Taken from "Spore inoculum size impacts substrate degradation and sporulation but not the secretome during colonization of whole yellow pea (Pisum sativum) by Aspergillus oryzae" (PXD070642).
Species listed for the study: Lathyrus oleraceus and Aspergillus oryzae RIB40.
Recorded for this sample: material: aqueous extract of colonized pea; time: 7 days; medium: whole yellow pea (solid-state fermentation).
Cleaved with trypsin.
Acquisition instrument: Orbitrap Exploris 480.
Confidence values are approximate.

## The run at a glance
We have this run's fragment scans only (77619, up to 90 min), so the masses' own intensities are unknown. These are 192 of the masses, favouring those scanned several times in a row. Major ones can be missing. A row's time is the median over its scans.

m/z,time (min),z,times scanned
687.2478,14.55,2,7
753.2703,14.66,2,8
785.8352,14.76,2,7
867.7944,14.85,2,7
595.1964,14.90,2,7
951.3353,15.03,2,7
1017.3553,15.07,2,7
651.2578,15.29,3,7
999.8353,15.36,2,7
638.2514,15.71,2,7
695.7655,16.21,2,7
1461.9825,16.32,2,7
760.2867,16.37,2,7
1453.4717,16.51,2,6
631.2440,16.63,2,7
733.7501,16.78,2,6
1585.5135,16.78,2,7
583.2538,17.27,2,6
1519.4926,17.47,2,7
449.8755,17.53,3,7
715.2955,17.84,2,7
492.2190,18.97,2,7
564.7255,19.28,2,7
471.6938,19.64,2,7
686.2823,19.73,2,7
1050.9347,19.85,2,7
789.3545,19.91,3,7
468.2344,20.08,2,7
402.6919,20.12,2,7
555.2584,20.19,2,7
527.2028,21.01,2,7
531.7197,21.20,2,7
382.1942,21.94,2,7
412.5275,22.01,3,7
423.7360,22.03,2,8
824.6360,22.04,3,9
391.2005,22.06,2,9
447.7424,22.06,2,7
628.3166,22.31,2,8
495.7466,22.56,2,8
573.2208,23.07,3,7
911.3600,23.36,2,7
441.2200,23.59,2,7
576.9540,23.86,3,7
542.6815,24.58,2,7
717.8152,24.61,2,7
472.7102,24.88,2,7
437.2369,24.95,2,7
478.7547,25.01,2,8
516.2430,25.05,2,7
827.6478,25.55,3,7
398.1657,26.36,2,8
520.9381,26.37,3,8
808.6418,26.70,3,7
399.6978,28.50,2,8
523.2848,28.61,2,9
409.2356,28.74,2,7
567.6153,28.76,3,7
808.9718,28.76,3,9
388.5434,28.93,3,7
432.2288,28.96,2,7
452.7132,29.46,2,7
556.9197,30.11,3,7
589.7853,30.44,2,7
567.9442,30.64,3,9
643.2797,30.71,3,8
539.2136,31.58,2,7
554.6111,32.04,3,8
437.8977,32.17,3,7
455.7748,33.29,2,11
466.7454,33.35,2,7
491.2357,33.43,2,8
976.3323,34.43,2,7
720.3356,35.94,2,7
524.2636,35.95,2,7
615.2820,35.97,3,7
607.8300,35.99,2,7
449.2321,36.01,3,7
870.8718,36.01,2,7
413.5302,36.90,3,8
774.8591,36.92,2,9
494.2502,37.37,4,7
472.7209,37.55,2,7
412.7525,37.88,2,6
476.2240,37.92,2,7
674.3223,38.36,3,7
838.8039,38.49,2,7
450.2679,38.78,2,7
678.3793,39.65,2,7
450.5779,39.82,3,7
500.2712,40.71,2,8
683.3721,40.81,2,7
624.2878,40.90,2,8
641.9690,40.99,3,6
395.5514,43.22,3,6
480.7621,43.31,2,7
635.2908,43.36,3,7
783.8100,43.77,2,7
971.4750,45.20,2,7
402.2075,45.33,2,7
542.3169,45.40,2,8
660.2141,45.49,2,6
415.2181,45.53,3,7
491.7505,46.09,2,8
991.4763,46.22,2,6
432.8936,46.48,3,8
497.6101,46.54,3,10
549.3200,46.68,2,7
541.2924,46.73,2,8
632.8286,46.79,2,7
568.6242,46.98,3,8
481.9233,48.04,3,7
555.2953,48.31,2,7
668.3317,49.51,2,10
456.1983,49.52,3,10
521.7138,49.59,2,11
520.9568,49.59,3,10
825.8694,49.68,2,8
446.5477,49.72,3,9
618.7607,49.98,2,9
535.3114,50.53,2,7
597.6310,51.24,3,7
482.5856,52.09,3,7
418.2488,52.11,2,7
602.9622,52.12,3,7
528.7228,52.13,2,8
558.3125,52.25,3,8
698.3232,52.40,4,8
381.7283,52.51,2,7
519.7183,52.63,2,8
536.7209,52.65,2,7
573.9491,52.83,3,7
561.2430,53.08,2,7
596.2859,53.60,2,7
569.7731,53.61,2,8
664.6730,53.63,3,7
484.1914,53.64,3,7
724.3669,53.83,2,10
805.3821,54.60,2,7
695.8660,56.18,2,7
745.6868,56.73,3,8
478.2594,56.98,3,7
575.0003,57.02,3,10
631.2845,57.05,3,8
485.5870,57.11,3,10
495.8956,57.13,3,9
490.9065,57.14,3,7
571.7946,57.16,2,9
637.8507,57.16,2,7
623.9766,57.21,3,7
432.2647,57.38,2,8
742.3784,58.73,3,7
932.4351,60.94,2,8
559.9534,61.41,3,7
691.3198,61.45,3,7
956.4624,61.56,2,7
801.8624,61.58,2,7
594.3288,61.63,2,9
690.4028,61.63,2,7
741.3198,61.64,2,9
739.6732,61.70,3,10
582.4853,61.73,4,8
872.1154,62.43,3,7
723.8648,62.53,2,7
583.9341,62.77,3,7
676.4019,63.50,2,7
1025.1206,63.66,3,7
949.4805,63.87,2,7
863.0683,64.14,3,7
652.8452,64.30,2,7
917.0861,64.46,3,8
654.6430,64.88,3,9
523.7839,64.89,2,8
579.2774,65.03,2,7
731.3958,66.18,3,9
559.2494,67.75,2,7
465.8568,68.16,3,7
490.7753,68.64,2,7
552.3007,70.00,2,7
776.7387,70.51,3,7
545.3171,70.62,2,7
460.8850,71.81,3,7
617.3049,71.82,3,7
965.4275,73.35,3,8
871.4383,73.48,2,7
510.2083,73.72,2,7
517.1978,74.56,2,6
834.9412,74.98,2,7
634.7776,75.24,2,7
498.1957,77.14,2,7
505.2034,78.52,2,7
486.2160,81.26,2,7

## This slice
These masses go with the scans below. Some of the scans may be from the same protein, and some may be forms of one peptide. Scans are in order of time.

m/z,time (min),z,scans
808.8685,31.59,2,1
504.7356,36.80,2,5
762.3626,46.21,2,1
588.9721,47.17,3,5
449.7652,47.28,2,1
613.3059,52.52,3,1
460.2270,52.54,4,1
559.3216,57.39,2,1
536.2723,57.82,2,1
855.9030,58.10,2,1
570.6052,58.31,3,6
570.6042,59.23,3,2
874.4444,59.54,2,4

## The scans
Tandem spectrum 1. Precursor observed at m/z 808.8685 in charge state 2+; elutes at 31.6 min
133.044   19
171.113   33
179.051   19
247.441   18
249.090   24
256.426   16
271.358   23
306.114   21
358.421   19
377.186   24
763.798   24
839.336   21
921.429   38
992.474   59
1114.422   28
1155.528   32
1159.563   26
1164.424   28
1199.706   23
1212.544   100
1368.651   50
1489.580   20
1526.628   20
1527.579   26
Fragment matches:
249.09,b2
306.11,b3
921.43,y8
992.47,y9
1155.53,y10
1212.54,y11
1368.65,y13
Proposed peptides:
- TM[Oxidation]GVGYATNDDSTIR, probability 90%
Protein: 1,3-beta-glucanosyltransferase (AO090010000654, Q2TW91)

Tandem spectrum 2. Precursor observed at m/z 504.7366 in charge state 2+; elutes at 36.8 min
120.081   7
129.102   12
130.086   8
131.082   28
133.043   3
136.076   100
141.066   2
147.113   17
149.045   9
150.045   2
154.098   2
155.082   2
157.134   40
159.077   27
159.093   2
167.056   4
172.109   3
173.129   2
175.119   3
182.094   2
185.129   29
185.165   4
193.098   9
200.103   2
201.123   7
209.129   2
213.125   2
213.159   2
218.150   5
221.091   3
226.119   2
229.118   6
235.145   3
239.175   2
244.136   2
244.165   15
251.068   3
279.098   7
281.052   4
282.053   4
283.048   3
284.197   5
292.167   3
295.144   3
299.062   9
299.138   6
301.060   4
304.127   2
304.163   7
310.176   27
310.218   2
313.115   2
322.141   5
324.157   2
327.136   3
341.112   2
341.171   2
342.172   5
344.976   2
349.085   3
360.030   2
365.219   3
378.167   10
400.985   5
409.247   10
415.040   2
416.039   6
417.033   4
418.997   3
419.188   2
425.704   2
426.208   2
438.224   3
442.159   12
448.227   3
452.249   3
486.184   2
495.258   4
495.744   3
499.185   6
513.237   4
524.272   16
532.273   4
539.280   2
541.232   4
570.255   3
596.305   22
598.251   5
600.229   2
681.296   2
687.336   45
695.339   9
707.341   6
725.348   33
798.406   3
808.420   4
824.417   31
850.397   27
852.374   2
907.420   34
Fragment matches:
129.10,y1-H2O
130.09,y1-NH3
131.08,a2
136.08,Y immonium
141.07,b2-H2O
147.11,y1
159.08,b2
193.10,internal-GY-CO
221.09,internal-GY
279.10,internal-YD
292.17,y2-H2O
299.14,internal-YY-CO
304.13,b3-H2O
310.18,y2
322.14,b3
327.14,internal-YY
378.17,internal-YDV
409.25,y3
425.70,y6^2
426.21,y6^2 isotope
442.16,internal-YYD
499.19,internal-GYYD
524.27,y4
541.23,internal-YYDV
600.23,b5
687.34,y5
850.40,y6
907.42,y7
Proposed peptides:
- TGYYDVYK, probability 99%
Protein: probable leucine aminopeptidase 2 (lap2, Q2ULM2)
Apparently also in the isolation window: ALVEGSSFAK/2 at m/z 504.77, with b2 185.13, y2 218.15, b3 284.20, y3 365.22, y4 452.25, y5 539.28, y6 596.31, y7 725.35, y8 824.42

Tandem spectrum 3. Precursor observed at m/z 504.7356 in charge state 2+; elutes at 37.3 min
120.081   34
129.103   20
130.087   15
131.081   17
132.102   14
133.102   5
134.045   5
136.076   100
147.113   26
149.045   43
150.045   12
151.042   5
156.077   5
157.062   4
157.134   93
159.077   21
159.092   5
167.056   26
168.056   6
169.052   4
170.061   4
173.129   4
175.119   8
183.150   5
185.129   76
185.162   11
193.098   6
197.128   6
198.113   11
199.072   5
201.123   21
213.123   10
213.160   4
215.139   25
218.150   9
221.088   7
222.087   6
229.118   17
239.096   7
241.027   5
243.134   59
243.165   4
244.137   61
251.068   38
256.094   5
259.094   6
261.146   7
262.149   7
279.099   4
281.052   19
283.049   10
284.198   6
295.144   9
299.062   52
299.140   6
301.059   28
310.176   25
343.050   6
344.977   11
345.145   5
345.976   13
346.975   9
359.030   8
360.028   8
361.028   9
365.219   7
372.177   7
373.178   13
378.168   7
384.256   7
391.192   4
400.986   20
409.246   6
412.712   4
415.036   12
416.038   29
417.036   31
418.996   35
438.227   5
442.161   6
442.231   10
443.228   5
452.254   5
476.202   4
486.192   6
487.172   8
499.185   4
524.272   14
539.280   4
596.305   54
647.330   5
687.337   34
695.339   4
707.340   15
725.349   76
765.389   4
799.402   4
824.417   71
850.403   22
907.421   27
The same precursor as scan 2. The peaks in common include scan 2's b2, y1, y2, y3, y4, y5, y6 and y7.
Fragment matches:
129.10,y1-H2O
130.09,y1-NH3
131.08,a2
136.08,Y immonium
147.11,y1
159.08,b2
310.18,y2
409.25,y3
524.27,y4
687.34,y5
850.40,y6
907.42,y7
Proposed peptides:
- TGYYDVYK, probability 99%
Protein: probable leucine aminopeptidase 2 (lap2, Q2ULM2)
Apparently also in the isolation window: ALVEGSSFAK/2 at m/z 504.77, with b2 185.13, y2 218.15, b3 284.20, y3 365.22, y4 452.25, y5 539.28, y6 596.31, y7 725.35, y8 824.42

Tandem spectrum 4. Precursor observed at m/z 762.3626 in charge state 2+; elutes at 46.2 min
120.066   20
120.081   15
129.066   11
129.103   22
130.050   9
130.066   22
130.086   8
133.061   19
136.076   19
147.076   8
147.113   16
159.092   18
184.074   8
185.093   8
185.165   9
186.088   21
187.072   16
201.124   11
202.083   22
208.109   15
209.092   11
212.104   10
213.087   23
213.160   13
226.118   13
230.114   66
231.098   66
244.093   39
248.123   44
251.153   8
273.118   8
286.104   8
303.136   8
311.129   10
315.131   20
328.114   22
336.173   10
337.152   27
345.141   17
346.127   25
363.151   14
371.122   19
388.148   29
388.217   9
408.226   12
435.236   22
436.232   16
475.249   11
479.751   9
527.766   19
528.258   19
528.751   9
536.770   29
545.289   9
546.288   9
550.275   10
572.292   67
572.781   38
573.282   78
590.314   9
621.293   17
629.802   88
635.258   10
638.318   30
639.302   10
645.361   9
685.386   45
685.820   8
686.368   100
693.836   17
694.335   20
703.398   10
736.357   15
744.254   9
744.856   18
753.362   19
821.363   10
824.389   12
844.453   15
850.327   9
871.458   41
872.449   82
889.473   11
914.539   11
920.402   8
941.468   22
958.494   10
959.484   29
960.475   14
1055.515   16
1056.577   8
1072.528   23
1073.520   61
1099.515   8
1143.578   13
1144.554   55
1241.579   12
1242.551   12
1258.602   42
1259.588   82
Fragment matches:
120.07,y1
159.09,W immonium
186.09,internal-NA
187.07,internal-AD
202.08,internal-SN
208.11,b2-H2O
209.09,b2-NH3
226.12,b2
230.11,y2-H2O
231.10,y2-NH3
244.09,internal-DQ
248.12,y2
251.15,internal-HL
273.12,internal-SNA
315.13,internal-ADQ
336.17,b3-H2O
337.15,b3-NH3
345.14,y3-H2O
346.13,y3-NH3
363.15,y3
388.15,internal-SNAD
435.24,b4-H2O
436.23,b7-H2O^2
479.75,b8-H2O^2
536.77,b9-H2O^2
572.29,b5-H2O
572.78,b10-NH3^2
573.28,b5-NH3
590.31,b5
629.80,b11-H2O^2
635.26,y6
685.39,b6-H2O
686.37,b6-NH3
693.84,b12-H2O^2
694.34,b12-NH3^2
703.40,b6
753.36,precursor-H2O^2
871.46,b7-H2O
872.45,b7-NH3
889.47,b7
958.49,b8-H2O
959.48,b8-NH3
1072.53,b9-H2O
1073.52,b9-NH3
1143.58,b10-H2O
1144.55,b10-NH3
1258.60,b11-H2O
1259.59,b11-NH3
Proposed peptides:
- QPQVHLWSNADQT, probability 99%
Protein: probable leucine aminopeptidase 2 (lap2, Q2ULM2)

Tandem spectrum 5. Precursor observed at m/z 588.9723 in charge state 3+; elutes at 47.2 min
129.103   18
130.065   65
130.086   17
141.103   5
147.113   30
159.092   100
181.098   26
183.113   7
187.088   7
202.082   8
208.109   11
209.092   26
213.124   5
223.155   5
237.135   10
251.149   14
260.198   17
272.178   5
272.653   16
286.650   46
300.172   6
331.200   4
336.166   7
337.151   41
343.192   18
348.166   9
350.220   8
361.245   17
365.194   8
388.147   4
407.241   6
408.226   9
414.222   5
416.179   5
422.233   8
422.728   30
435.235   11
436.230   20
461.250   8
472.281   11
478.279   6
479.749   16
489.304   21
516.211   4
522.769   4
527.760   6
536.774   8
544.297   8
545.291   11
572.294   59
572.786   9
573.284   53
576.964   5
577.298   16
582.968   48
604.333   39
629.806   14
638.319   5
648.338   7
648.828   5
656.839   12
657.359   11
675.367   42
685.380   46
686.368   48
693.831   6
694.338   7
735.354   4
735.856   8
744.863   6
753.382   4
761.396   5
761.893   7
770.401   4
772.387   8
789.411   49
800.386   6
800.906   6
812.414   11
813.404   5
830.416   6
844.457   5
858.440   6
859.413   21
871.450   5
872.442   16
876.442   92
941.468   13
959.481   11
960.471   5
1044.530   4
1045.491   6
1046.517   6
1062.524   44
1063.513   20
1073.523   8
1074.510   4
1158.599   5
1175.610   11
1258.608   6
Relative to scan 4, this peptide measures about 241.18 Da heavier. Shifted by that mass: that scan's y1 to 361.25 (y3 here), y2 to 489.30 (y4 here), y3 to 604.33 (y5 here), y6 to 876.44 (y8 here).
Fragment matches:
129.10,y1-H2O
130.09,y1-NH3
147.11,y1
159.09,W immonium
202.08,internal-SN
208.11,b2-H2O
209.09,b2-NH3
223.16,internal-HL-CO
237.14,internal-VH
251.15,internal-HL
260.20,y2
272.18,internal-LW-CO
286.65,b5-H2O^2
300.17,internal-LW
336.17,b3-H2O
337.15,b3-NH3
343.19,b6-H2O^2
350.22,internal-VHL
361.25,y3
365.19,internal-QVH
388.15,internal-SNAD
416.18,internal-ADQT
435.24,b4-H2O
436.23,b7-H2O^2
472.28,y4-NH3
478.28,internal-QVHL
479.75,b8-H2O^2
489.30,y4
536.77,b9-H2O^2
572.29,b5-H2O
572.79,b10-NH3^2
573.28,b5-NH3
582.97,precursor-H2O^3
604.33,y5
629.81,b11-H2O^2
656.84,y11^2
657.36,y6-H2O
675.37,y6
685.38,b6-H2O
686.37,b6-NH3
693.83,b12-H2O^2
694.34,b12-H2O^2 isotope
761.40,y13-H2O^2
761.89,y13-NH3^2
770.40,y13^2
772.39,y7-NH3
789.41,y7
800.91,b14-H2O^2
858.44,y8-H2O
859.41,y8-NH3
871.45,b7-H2O
872.44,b7-NH3
876.44,y8
959.48,b8-NH3
1045.49,y9-NH3
1062.52,y9
1073.52,b9-NH3
1175.61,y10
1258.61,b11-H2O
Proposed peptides:
- QPQVHLWSNADQTLK, probability 99%
Protein: probable leucine aminopeptidase 2 (lap2, Q2ULM2)

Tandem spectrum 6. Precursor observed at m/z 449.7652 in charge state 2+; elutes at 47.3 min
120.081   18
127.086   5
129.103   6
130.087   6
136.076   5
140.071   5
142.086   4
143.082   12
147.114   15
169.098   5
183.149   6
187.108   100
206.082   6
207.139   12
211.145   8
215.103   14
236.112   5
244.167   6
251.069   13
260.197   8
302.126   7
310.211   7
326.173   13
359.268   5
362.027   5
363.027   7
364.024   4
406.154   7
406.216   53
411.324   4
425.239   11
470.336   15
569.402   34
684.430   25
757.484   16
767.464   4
Fragment matches:
129.10,y1-H2O
130.09,y1-NH3
147.11,y1
183.15,internal-PI-CO
187.11,a2
211.15,internal-PI
215.10,b2
260.20,y2
310.21,internal-PIV
326.17,internal-DPI
359.27,y3
425.24,internal-VDPI
569.40,y5
684.43,y6
Proposed peptides:
- DVDPIVIK, probability 99%
Protein: 1,3-beta-glucanosyltransferase (AO090010000654, Q2TW91)

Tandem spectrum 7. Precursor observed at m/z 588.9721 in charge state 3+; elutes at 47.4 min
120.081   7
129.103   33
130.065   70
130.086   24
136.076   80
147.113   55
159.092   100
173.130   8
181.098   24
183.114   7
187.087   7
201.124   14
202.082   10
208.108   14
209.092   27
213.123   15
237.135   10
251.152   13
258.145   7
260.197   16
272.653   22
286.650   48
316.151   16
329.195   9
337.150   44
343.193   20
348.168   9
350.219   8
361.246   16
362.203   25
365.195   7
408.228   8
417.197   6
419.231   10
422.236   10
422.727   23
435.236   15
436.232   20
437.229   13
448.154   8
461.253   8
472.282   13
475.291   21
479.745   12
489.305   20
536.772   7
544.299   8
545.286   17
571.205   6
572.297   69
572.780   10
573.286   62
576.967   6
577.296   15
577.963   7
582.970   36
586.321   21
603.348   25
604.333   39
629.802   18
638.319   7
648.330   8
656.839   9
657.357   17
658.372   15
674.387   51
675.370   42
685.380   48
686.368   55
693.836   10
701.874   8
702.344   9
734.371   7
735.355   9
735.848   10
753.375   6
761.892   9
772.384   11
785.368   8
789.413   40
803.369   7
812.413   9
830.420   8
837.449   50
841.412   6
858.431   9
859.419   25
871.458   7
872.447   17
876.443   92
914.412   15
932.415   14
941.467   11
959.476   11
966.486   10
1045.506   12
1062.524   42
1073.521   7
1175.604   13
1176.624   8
The same precursor as scan 5 and at about the same time. Recurring here: that scan's y4, y5, y6, y7, y8, y9, y10 and y11^2.
Fragment matches:
129.10,y1-H2O
130.09,y1-NH3
147.11,y1
159.09,W immonium
202.08,internal-SN
208.11,b2-H2O
209.09,b2-NH3
237.14,internal-VH
251.15,internal-HL
260.20,y2
286.65,b5-H2O^2
337.15,b3-NH3
343.19,b6-H2O^2
350.22,internal-VHL
361.25,y3
365.20,internal-QVH
435.24,b4-H2O
436.23,b7-H2O^2
437.23,internal-HLW
472.28,y4-NH3
479.75,b8-H2O^2
489.31,y4
536.77,b9-H2O^2
572.30,b5-H2O
572.78,b10-NH3^2
573.29,b5-NH3
582.97,precursor-H2O^3
586.32,y5-H2O
604.33,y5
629.80,b11-H2O^2
648.33,y11-NH3^2
656.84,y11^2
657.36,y6-H2O
675.37,y6
685.38,b6-H2O
686.37,b6-NH3
693.84,b12-H2O^2
761.89,y13-NH3^2
772.38,y7-NH3
789.41,y7
858.43,y8-H2O
859.42,y8-NH3
871.46,b7-H2O
872.45,b7-NH3
876.44,y8
959.48,b8-NH3
1045.51,y9-NH3
1062.52,y9
1073.52,b9-NH3
1175.60,y10
Proposed peptides:
- QPQVHLWSNADQTLK, probability 99%
Protein: probable leucine aminopeptidase 2 (lap2, Q2ULM2)

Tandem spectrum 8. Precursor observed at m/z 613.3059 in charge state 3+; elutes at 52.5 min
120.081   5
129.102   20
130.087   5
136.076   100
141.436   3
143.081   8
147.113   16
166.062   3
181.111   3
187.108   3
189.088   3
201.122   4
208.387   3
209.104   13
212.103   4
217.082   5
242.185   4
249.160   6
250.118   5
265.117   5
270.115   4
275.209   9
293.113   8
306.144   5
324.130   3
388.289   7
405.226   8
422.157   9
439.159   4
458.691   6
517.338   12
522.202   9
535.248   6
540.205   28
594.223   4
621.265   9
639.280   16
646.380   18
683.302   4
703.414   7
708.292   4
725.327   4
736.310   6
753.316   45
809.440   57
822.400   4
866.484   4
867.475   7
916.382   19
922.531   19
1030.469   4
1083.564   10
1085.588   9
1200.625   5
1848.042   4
Fragment matches:
129.10,y1-H2O
130.09,y1-NH3
136.08,Y immonium
147.11,y1
181.11,a2
189.09,internal-DT-CO
201.12,internal-TV
209.10,b2
217.08,internal-DT
242.19,internal-LK
265.12,internal-YE-CO
275.21,y2
293.11,internal-YE
324.13,b3
388.29,y3
405.23,y6^2
422.16,internal-YEE
439.16,b4
458.69,b8^2
517.34,y4
522.20,b5-H2O
540.21,b5
621.27,b6-H2O
639.28,b6
646.38,y5
725.33,a7
753.32,b7
809.44,y6
916.38,b8
922.53,y7
1085.59,y8
Proposed peptides:
- AHDDTVNYLYEELKK, probability 99%
Protein: probable leucine aminopeptidase 2 (lap2, Q2ULM2)

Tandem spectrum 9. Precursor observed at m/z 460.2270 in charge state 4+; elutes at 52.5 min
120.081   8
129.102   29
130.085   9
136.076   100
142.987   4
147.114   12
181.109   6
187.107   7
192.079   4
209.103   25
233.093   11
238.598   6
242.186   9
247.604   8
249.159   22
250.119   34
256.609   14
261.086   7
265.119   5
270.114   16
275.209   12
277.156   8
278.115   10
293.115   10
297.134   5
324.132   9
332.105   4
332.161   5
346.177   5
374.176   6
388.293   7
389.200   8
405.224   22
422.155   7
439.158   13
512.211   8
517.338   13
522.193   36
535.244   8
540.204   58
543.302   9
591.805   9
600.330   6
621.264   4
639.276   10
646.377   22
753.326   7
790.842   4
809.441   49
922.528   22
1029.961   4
Same neutral mass as scan 8, at another charge and at about the same time. The peaks in common include scan 8's y1, y2, y3, y4, y5, y6, y6^2 and y7.
Fragment matches:
129.10,y1-H2O
130.09,y1-NH3
136.08,Y immonium
147.11,y1
181.11,a2
209.10,b2
242.19,internal-LK
249.16,internal-YL-CO
250.12,internal-NY-CO
265.12,internal-YE-CO
275.21,y2
277.16,internal-YL
278.12,internal-NY
293.12,internal-YE
324.13,b3
388.29,y3
405.22,y6^2
422.16,internal-YEE
439.16,b4
512.21,a5
517.34,y4
522.19,b5-H2O
535.24,internal-LYEE
540.20,b5
543.30,y8^2
591.81,y9-NH3^2
600.33,y9^2
621.26,b6-H2O
639.28,b6
646.38,y5
753.33,b7
809.44,y6
922.53,y7
Proposed peptides:
- AHDDTVNYLYEELKK, probability 99%
Protein: probable leucine aminopeptidase 2 (lap2, Q2ULM2)

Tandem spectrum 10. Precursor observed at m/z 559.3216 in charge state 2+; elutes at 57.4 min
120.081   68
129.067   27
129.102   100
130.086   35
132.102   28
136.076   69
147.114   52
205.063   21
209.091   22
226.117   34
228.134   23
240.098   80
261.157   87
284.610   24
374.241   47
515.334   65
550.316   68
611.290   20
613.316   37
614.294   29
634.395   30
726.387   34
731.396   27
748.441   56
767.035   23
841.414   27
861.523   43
Fragment matches:
120.08,F immonium
129.10,y1-H2O
130.09,y1-NH3
147.11,y1
228.13,internal-LN
240.10,b2-NH3
261.16,y2
374.24,y3
550.32,precursor-H2O^2
613.32,b5-H2O
614.29,b5-NH3
634.40,y5
748.44,y6
861.52,y7
Proposed peptides:
- QQLNFLLNK, probability 99%
Protein: 1,3-beta-glucanosyltransferase (AO090010000654, Q2TW91)

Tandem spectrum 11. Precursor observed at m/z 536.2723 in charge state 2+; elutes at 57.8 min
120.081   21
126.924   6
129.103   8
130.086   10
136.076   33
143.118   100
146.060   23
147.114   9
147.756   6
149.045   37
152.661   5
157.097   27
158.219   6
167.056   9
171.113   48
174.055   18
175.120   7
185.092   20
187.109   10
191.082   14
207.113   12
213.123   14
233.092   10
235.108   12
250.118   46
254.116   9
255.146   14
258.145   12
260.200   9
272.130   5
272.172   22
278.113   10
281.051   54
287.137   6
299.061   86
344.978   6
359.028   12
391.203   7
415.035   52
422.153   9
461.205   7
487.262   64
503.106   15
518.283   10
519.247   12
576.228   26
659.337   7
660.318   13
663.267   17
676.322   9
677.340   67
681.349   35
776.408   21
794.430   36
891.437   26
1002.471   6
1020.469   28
Fragment matches:
129.10,y1-H2O
130.09,y1-NH3
136.08,Y immonium
147.11,y1
250.12,a2
260.20,y2
278.11,b2
391.20,b3
518.28,y4
681.35,y5
776.41,y6-H2O
794.43,y6
Proposed peptides:
- NYLYEELK, probability 75%
- another sequence or form, probability 25%
Protein: probable leucine aminopeptidase 2 (lap2, Q2ULM2), if the peptide is right

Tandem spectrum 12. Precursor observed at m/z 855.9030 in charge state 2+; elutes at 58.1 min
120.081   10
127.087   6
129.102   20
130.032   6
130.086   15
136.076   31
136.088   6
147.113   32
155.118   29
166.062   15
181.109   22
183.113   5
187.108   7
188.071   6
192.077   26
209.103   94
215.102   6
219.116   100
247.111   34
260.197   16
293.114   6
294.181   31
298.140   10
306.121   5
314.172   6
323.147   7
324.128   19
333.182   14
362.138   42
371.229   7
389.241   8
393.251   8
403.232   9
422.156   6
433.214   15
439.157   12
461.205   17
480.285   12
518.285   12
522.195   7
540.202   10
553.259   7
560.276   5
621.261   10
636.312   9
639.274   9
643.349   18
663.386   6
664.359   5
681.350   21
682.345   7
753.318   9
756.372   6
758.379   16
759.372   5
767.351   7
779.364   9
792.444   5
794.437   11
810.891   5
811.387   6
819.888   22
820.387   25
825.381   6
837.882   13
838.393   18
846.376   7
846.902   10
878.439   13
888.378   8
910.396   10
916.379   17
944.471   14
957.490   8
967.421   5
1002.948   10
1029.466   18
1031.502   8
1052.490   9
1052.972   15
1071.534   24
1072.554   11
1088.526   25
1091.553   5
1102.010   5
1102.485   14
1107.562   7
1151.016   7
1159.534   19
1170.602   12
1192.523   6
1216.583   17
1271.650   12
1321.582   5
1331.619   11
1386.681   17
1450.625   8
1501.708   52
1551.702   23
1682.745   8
Fragment matches:
129.10,y1-H2O
130.09,y1-NH3
136.08,Y immonium
147.11,y1
181.11,a2
209.10,b2
260.20,y2
306.12,b3-H2O
324.13,b3
371.23,y3-H2O
389.24,y3
422.16,internal-YEE
439.16,b4
518.29,y4
522.20,b5-H2O
540.20,b5
621.26,b6-H2O
639.27,b6
681.35,y5
753.32,b7
794.44,y6
810.89,y13-H2O^2
811.39,y13-H2O^2 isotope
819.89,y13^2
820.39,y13^2 isotope
846.90,precursor-NH3^2
916.38,b8
957.49,y7
1029.47,b9
1071.53,y8
1170.60,y9
1192.52,b10
1271.65,y10
1321.58,b11
1386.68,y11
1450.63,b12
1501.71,y12
Proposed peptides:
- AHDDTVNYLYEELK at M+1, probability 99%
Protein: probable leucine aminopeptidase 2 (lap2, Q2ULM2)

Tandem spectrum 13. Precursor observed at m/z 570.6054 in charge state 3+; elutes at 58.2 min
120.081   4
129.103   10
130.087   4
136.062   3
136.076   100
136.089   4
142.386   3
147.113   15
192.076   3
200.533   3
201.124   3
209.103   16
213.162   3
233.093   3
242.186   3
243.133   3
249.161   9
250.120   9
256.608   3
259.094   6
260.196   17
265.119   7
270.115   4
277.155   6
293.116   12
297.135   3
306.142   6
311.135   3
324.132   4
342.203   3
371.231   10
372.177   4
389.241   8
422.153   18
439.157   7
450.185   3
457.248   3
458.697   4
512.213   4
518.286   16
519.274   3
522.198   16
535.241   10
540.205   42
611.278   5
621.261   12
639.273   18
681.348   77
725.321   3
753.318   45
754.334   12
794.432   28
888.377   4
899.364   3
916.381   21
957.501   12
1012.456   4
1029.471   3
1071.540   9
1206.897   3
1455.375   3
Against scan 9, this peptide measures about 128.08 Da lighter. The peaks in common include that scan's b2, b3, b4, b5, b6, b7 and y1. Shifted by that mass: that scan's y5 to 518.29 (y4 here), y6 to 681.35 (y5 here), y7 to 794.43 (y6 here).
Fragment matches:
129.10,y1-H2O
130.09,y1-NH3
136.08,Y immonium
147.11,y1
201.12,internal-TV
209.10,b2
242.19,y2-H2O
243.13,internal-EL
249.16,internal-YL-CO
259.09,internal-EE
260.20,y2
265.12,internal-YE-CO
277.16,internal-YL
293.12,internal-YE
311.14,b6-H2O^2
324.13,b3
371.23,y3-H2O
372.18,internal-EEL
389.24,y3
439.16,b4
450.19,b8-NH3^2
458.70,b8^2
512.21,a5
518.29,y4
522.20,b5-H2O
535.24,internal-LYEE
540.21,b5
611.28,a6
621.26,b6-H2O
639.27,b6
681.35,y5
725.32,a7
753.32,b7
794.43,y6
899.36,b8-NH3
916.38,b8
957.50,y7
1012.46,b9-NH3
1029.47,b9
1071.54,y8
Proposed peptides:
- AHDDTVNYLYEELK, probability 99%
Protein: probable leucine aminopeptidase 2 (lap2, Q2ULM2)

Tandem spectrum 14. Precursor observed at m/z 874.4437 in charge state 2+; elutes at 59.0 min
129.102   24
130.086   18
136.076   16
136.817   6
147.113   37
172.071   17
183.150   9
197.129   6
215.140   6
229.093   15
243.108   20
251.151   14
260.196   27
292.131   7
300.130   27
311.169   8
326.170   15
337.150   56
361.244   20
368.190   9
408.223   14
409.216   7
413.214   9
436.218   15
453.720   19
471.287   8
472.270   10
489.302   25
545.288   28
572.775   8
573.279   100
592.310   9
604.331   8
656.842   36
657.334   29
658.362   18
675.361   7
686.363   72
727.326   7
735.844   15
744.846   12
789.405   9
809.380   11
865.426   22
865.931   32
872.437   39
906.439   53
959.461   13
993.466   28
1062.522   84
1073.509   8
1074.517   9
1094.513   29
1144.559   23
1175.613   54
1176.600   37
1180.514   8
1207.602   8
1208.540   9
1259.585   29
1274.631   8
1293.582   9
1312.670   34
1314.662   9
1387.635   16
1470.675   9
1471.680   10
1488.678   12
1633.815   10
Relative to scan 7, this peptide measures about 17.02 Da lighter. Shared peaks include scan 7's y3, y4, y5, y6, y7, y9, y10 and y11^2.
Fragment matches:
129.10,y1-H2O
130.09,y1-NH3
147.11,y1
197.13,internal-TL-H2O
215.14,internal-TL
251.15,internal-HL
260.20,y2
337.15,b3
361.24,y3
408.22,a4
436.22,b4
471.29,y4-H2O
472.27,y4-NH3
489.30,y4
572.78,b10^2
573.28,b5
604.33,y5
656.84,y11^2
658.36,a6
675.36,y6
686.36,b6
735.84,b13-H2O^2
744.85,b13^2
789.41,y7
865.43,precursor-H2O^2
865.93,precursor-NH3^2
872.44,b7
959.46,b8
1062.52,y9
1073.51,b9
1074.52,b9 isotope
1144.56,b10
1175.61,y10
1259.59,b11
1312.67,y11
1387.64,b12
1470.68,b13-H2O
1471.68,b13-NH3
1488.68,b13
Proposed peptides:
- [Gln->pyro-Glu]-QPQVHLWSNADQTLK, probability 99%
Protein: probable leucine aminopeptidase 2 (lap2, Q2ULM2)

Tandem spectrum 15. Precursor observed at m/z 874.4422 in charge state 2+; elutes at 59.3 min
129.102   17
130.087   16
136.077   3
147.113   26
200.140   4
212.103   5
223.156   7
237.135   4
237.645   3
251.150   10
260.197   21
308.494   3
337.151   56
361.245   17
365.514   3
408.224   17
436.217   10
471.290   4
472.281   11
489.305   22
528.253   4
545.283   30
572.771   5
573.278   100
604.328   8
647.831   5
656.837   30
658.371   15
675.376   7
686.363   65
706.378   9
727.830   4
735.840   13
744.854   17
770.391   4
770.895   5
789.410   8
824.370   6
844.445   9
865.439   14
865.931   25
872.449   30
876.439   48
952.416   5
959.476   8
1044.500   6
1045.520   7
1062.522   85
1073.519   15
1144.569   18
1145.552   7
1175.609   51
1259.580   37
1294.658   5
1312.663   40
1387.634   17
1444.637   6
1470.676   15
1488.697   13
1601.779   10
The same precursor as scan 14 and at about the same time. Recurring here: scan 14's y4, y5, y6, y7, y9, y10, y11 and y11^2.
Fragment matches:
129.10,y1-H2O
130.09,y1-NH3
147.11,y1
223.16,internal-HL-CO
237.14,internal-VH
251.15,internal-HL
260.20,y2
337.15,b3
361.25,y3
408.22,a4
436.22,b4
471.29,y4-H2O
472.28,y4-NH3
489.31,y4
528.25,b9-H2O^2
545.28,a5
572.77,b10^2
573.28,b5
604.33,y5
647.83,y11-H2O^2
656.84,y11^2
658.37,a6
675.38,y6
686.36,b6
706.38,y12^2
735.84,b13-H2O^2
744.85,b13^2
770.39,y13^2
770.90,y13^2 isotope
789.41,y7
844.45,a7
865.44,precursor-H2O^2
865.93,precursor-NH3^2
872.45,b7
876.44,y8
959.48,b8
1044.50,y9-H2O
1045.52,a9
1062.52,y9
1073.52,b9
1144.57,b10
1175.61,y10
1259.58,b11
1294.66,y11-H2O
1312.66,y11
1387.63,b12
1470.68,b13-H2O
1488.70,b13
1601.78,b14
Proposed peptides:
- [Gln->pyro-Glu]-QPQVHLWSNADQTLK, probability 99%
Protein: probable leucine aminopeptidase 2 (lap2, Q2ULM2)

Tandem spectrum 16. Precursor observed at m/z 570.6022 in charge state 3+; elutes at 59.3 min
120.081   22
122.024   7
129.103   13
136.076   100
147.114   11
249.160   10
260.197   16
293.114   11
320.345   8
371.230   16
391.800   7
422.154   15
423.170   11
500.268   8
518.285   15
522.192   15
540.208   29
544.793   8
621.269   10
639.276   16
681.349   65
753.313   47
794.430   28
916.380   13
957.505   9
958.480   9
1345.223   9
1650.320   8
The same precursor as scan 13. The peaks in common include that scan's b7, b8, y1, y2, y4, y5, y6 and y7.
Fragment matches:
129.10,y1-H2O
136.08,Y immonium
147.11,y1
260.20,y2
293.11,internal-YE
371.23,y3-H2O
500.27,y4-H2O
518.29,y4
522.19,b5-H2O
540.21,b5
621.27,b6-H2O
639.28,b6
681.35,y5
753.31,b7
794.43,y6
916.38,b8
957.51,y7
Proposed peptides:
- AHDDTVNYLYEELK, probability 99%
Protein: probable leucine aminopeptidase 2 (lap2, Q2ULM2)

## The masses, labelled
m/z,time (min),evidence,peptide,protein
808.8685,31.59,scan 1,TM[Oxidation]GVGYATNDDSTIR,"1,3-beta-glucanosyltransferase (Q2TW91)"
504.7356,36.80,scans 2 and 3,TGYYDVYK,lap2
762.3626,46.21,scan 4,QPQVHLWSNADQT,lap2
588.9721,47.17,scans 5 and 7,QPQVHLWSNADQTLK,lap2
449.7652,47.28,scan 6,DVDPIVIK,"1,3-beta-glucanosyltransferase (Q2TW91)"
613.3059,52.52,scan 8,AHDDTVNYLYEELKK,lap2
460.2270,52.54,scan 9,AHDDTVNYLYEELKK,lap2
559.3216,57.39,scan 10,QQLNFLLNK,"1,3-beta-glucanosyltransferase (Q2TW91)"
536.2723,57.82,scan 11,NYLYEELK (uncertain),"lap2, if the peptide is right"
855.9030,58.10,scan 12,AHDDTVNYLYEELK at M+1,lap2
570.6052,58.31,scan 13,AHDDTVNYLYEELK,lap2
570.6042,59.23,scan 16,AHDDTVNYLYEELK,lap2
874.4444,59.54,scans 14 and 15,[Gln->pyro-Glu]-QPQVHLWSNADQTLK,lap2

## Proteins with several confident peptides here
- Scans 1, 6 and 10: 3 peptides of 1,3-beta-glucanosyltransferase (AO090010000654, Q2TW91). These scans cover residues 18-25, 190-204 and 425-433 of its 531 residues.
- Scans 2, 3, 4, 5, 7, 8, 9, 12, 13, 14, 15 and 16: 5 peptides of probable leucine aminopeptidase 2 (lap2, Q2ULM2). These scans cover residues 59-96 of its 496 residues. Scan 11 may belong here too.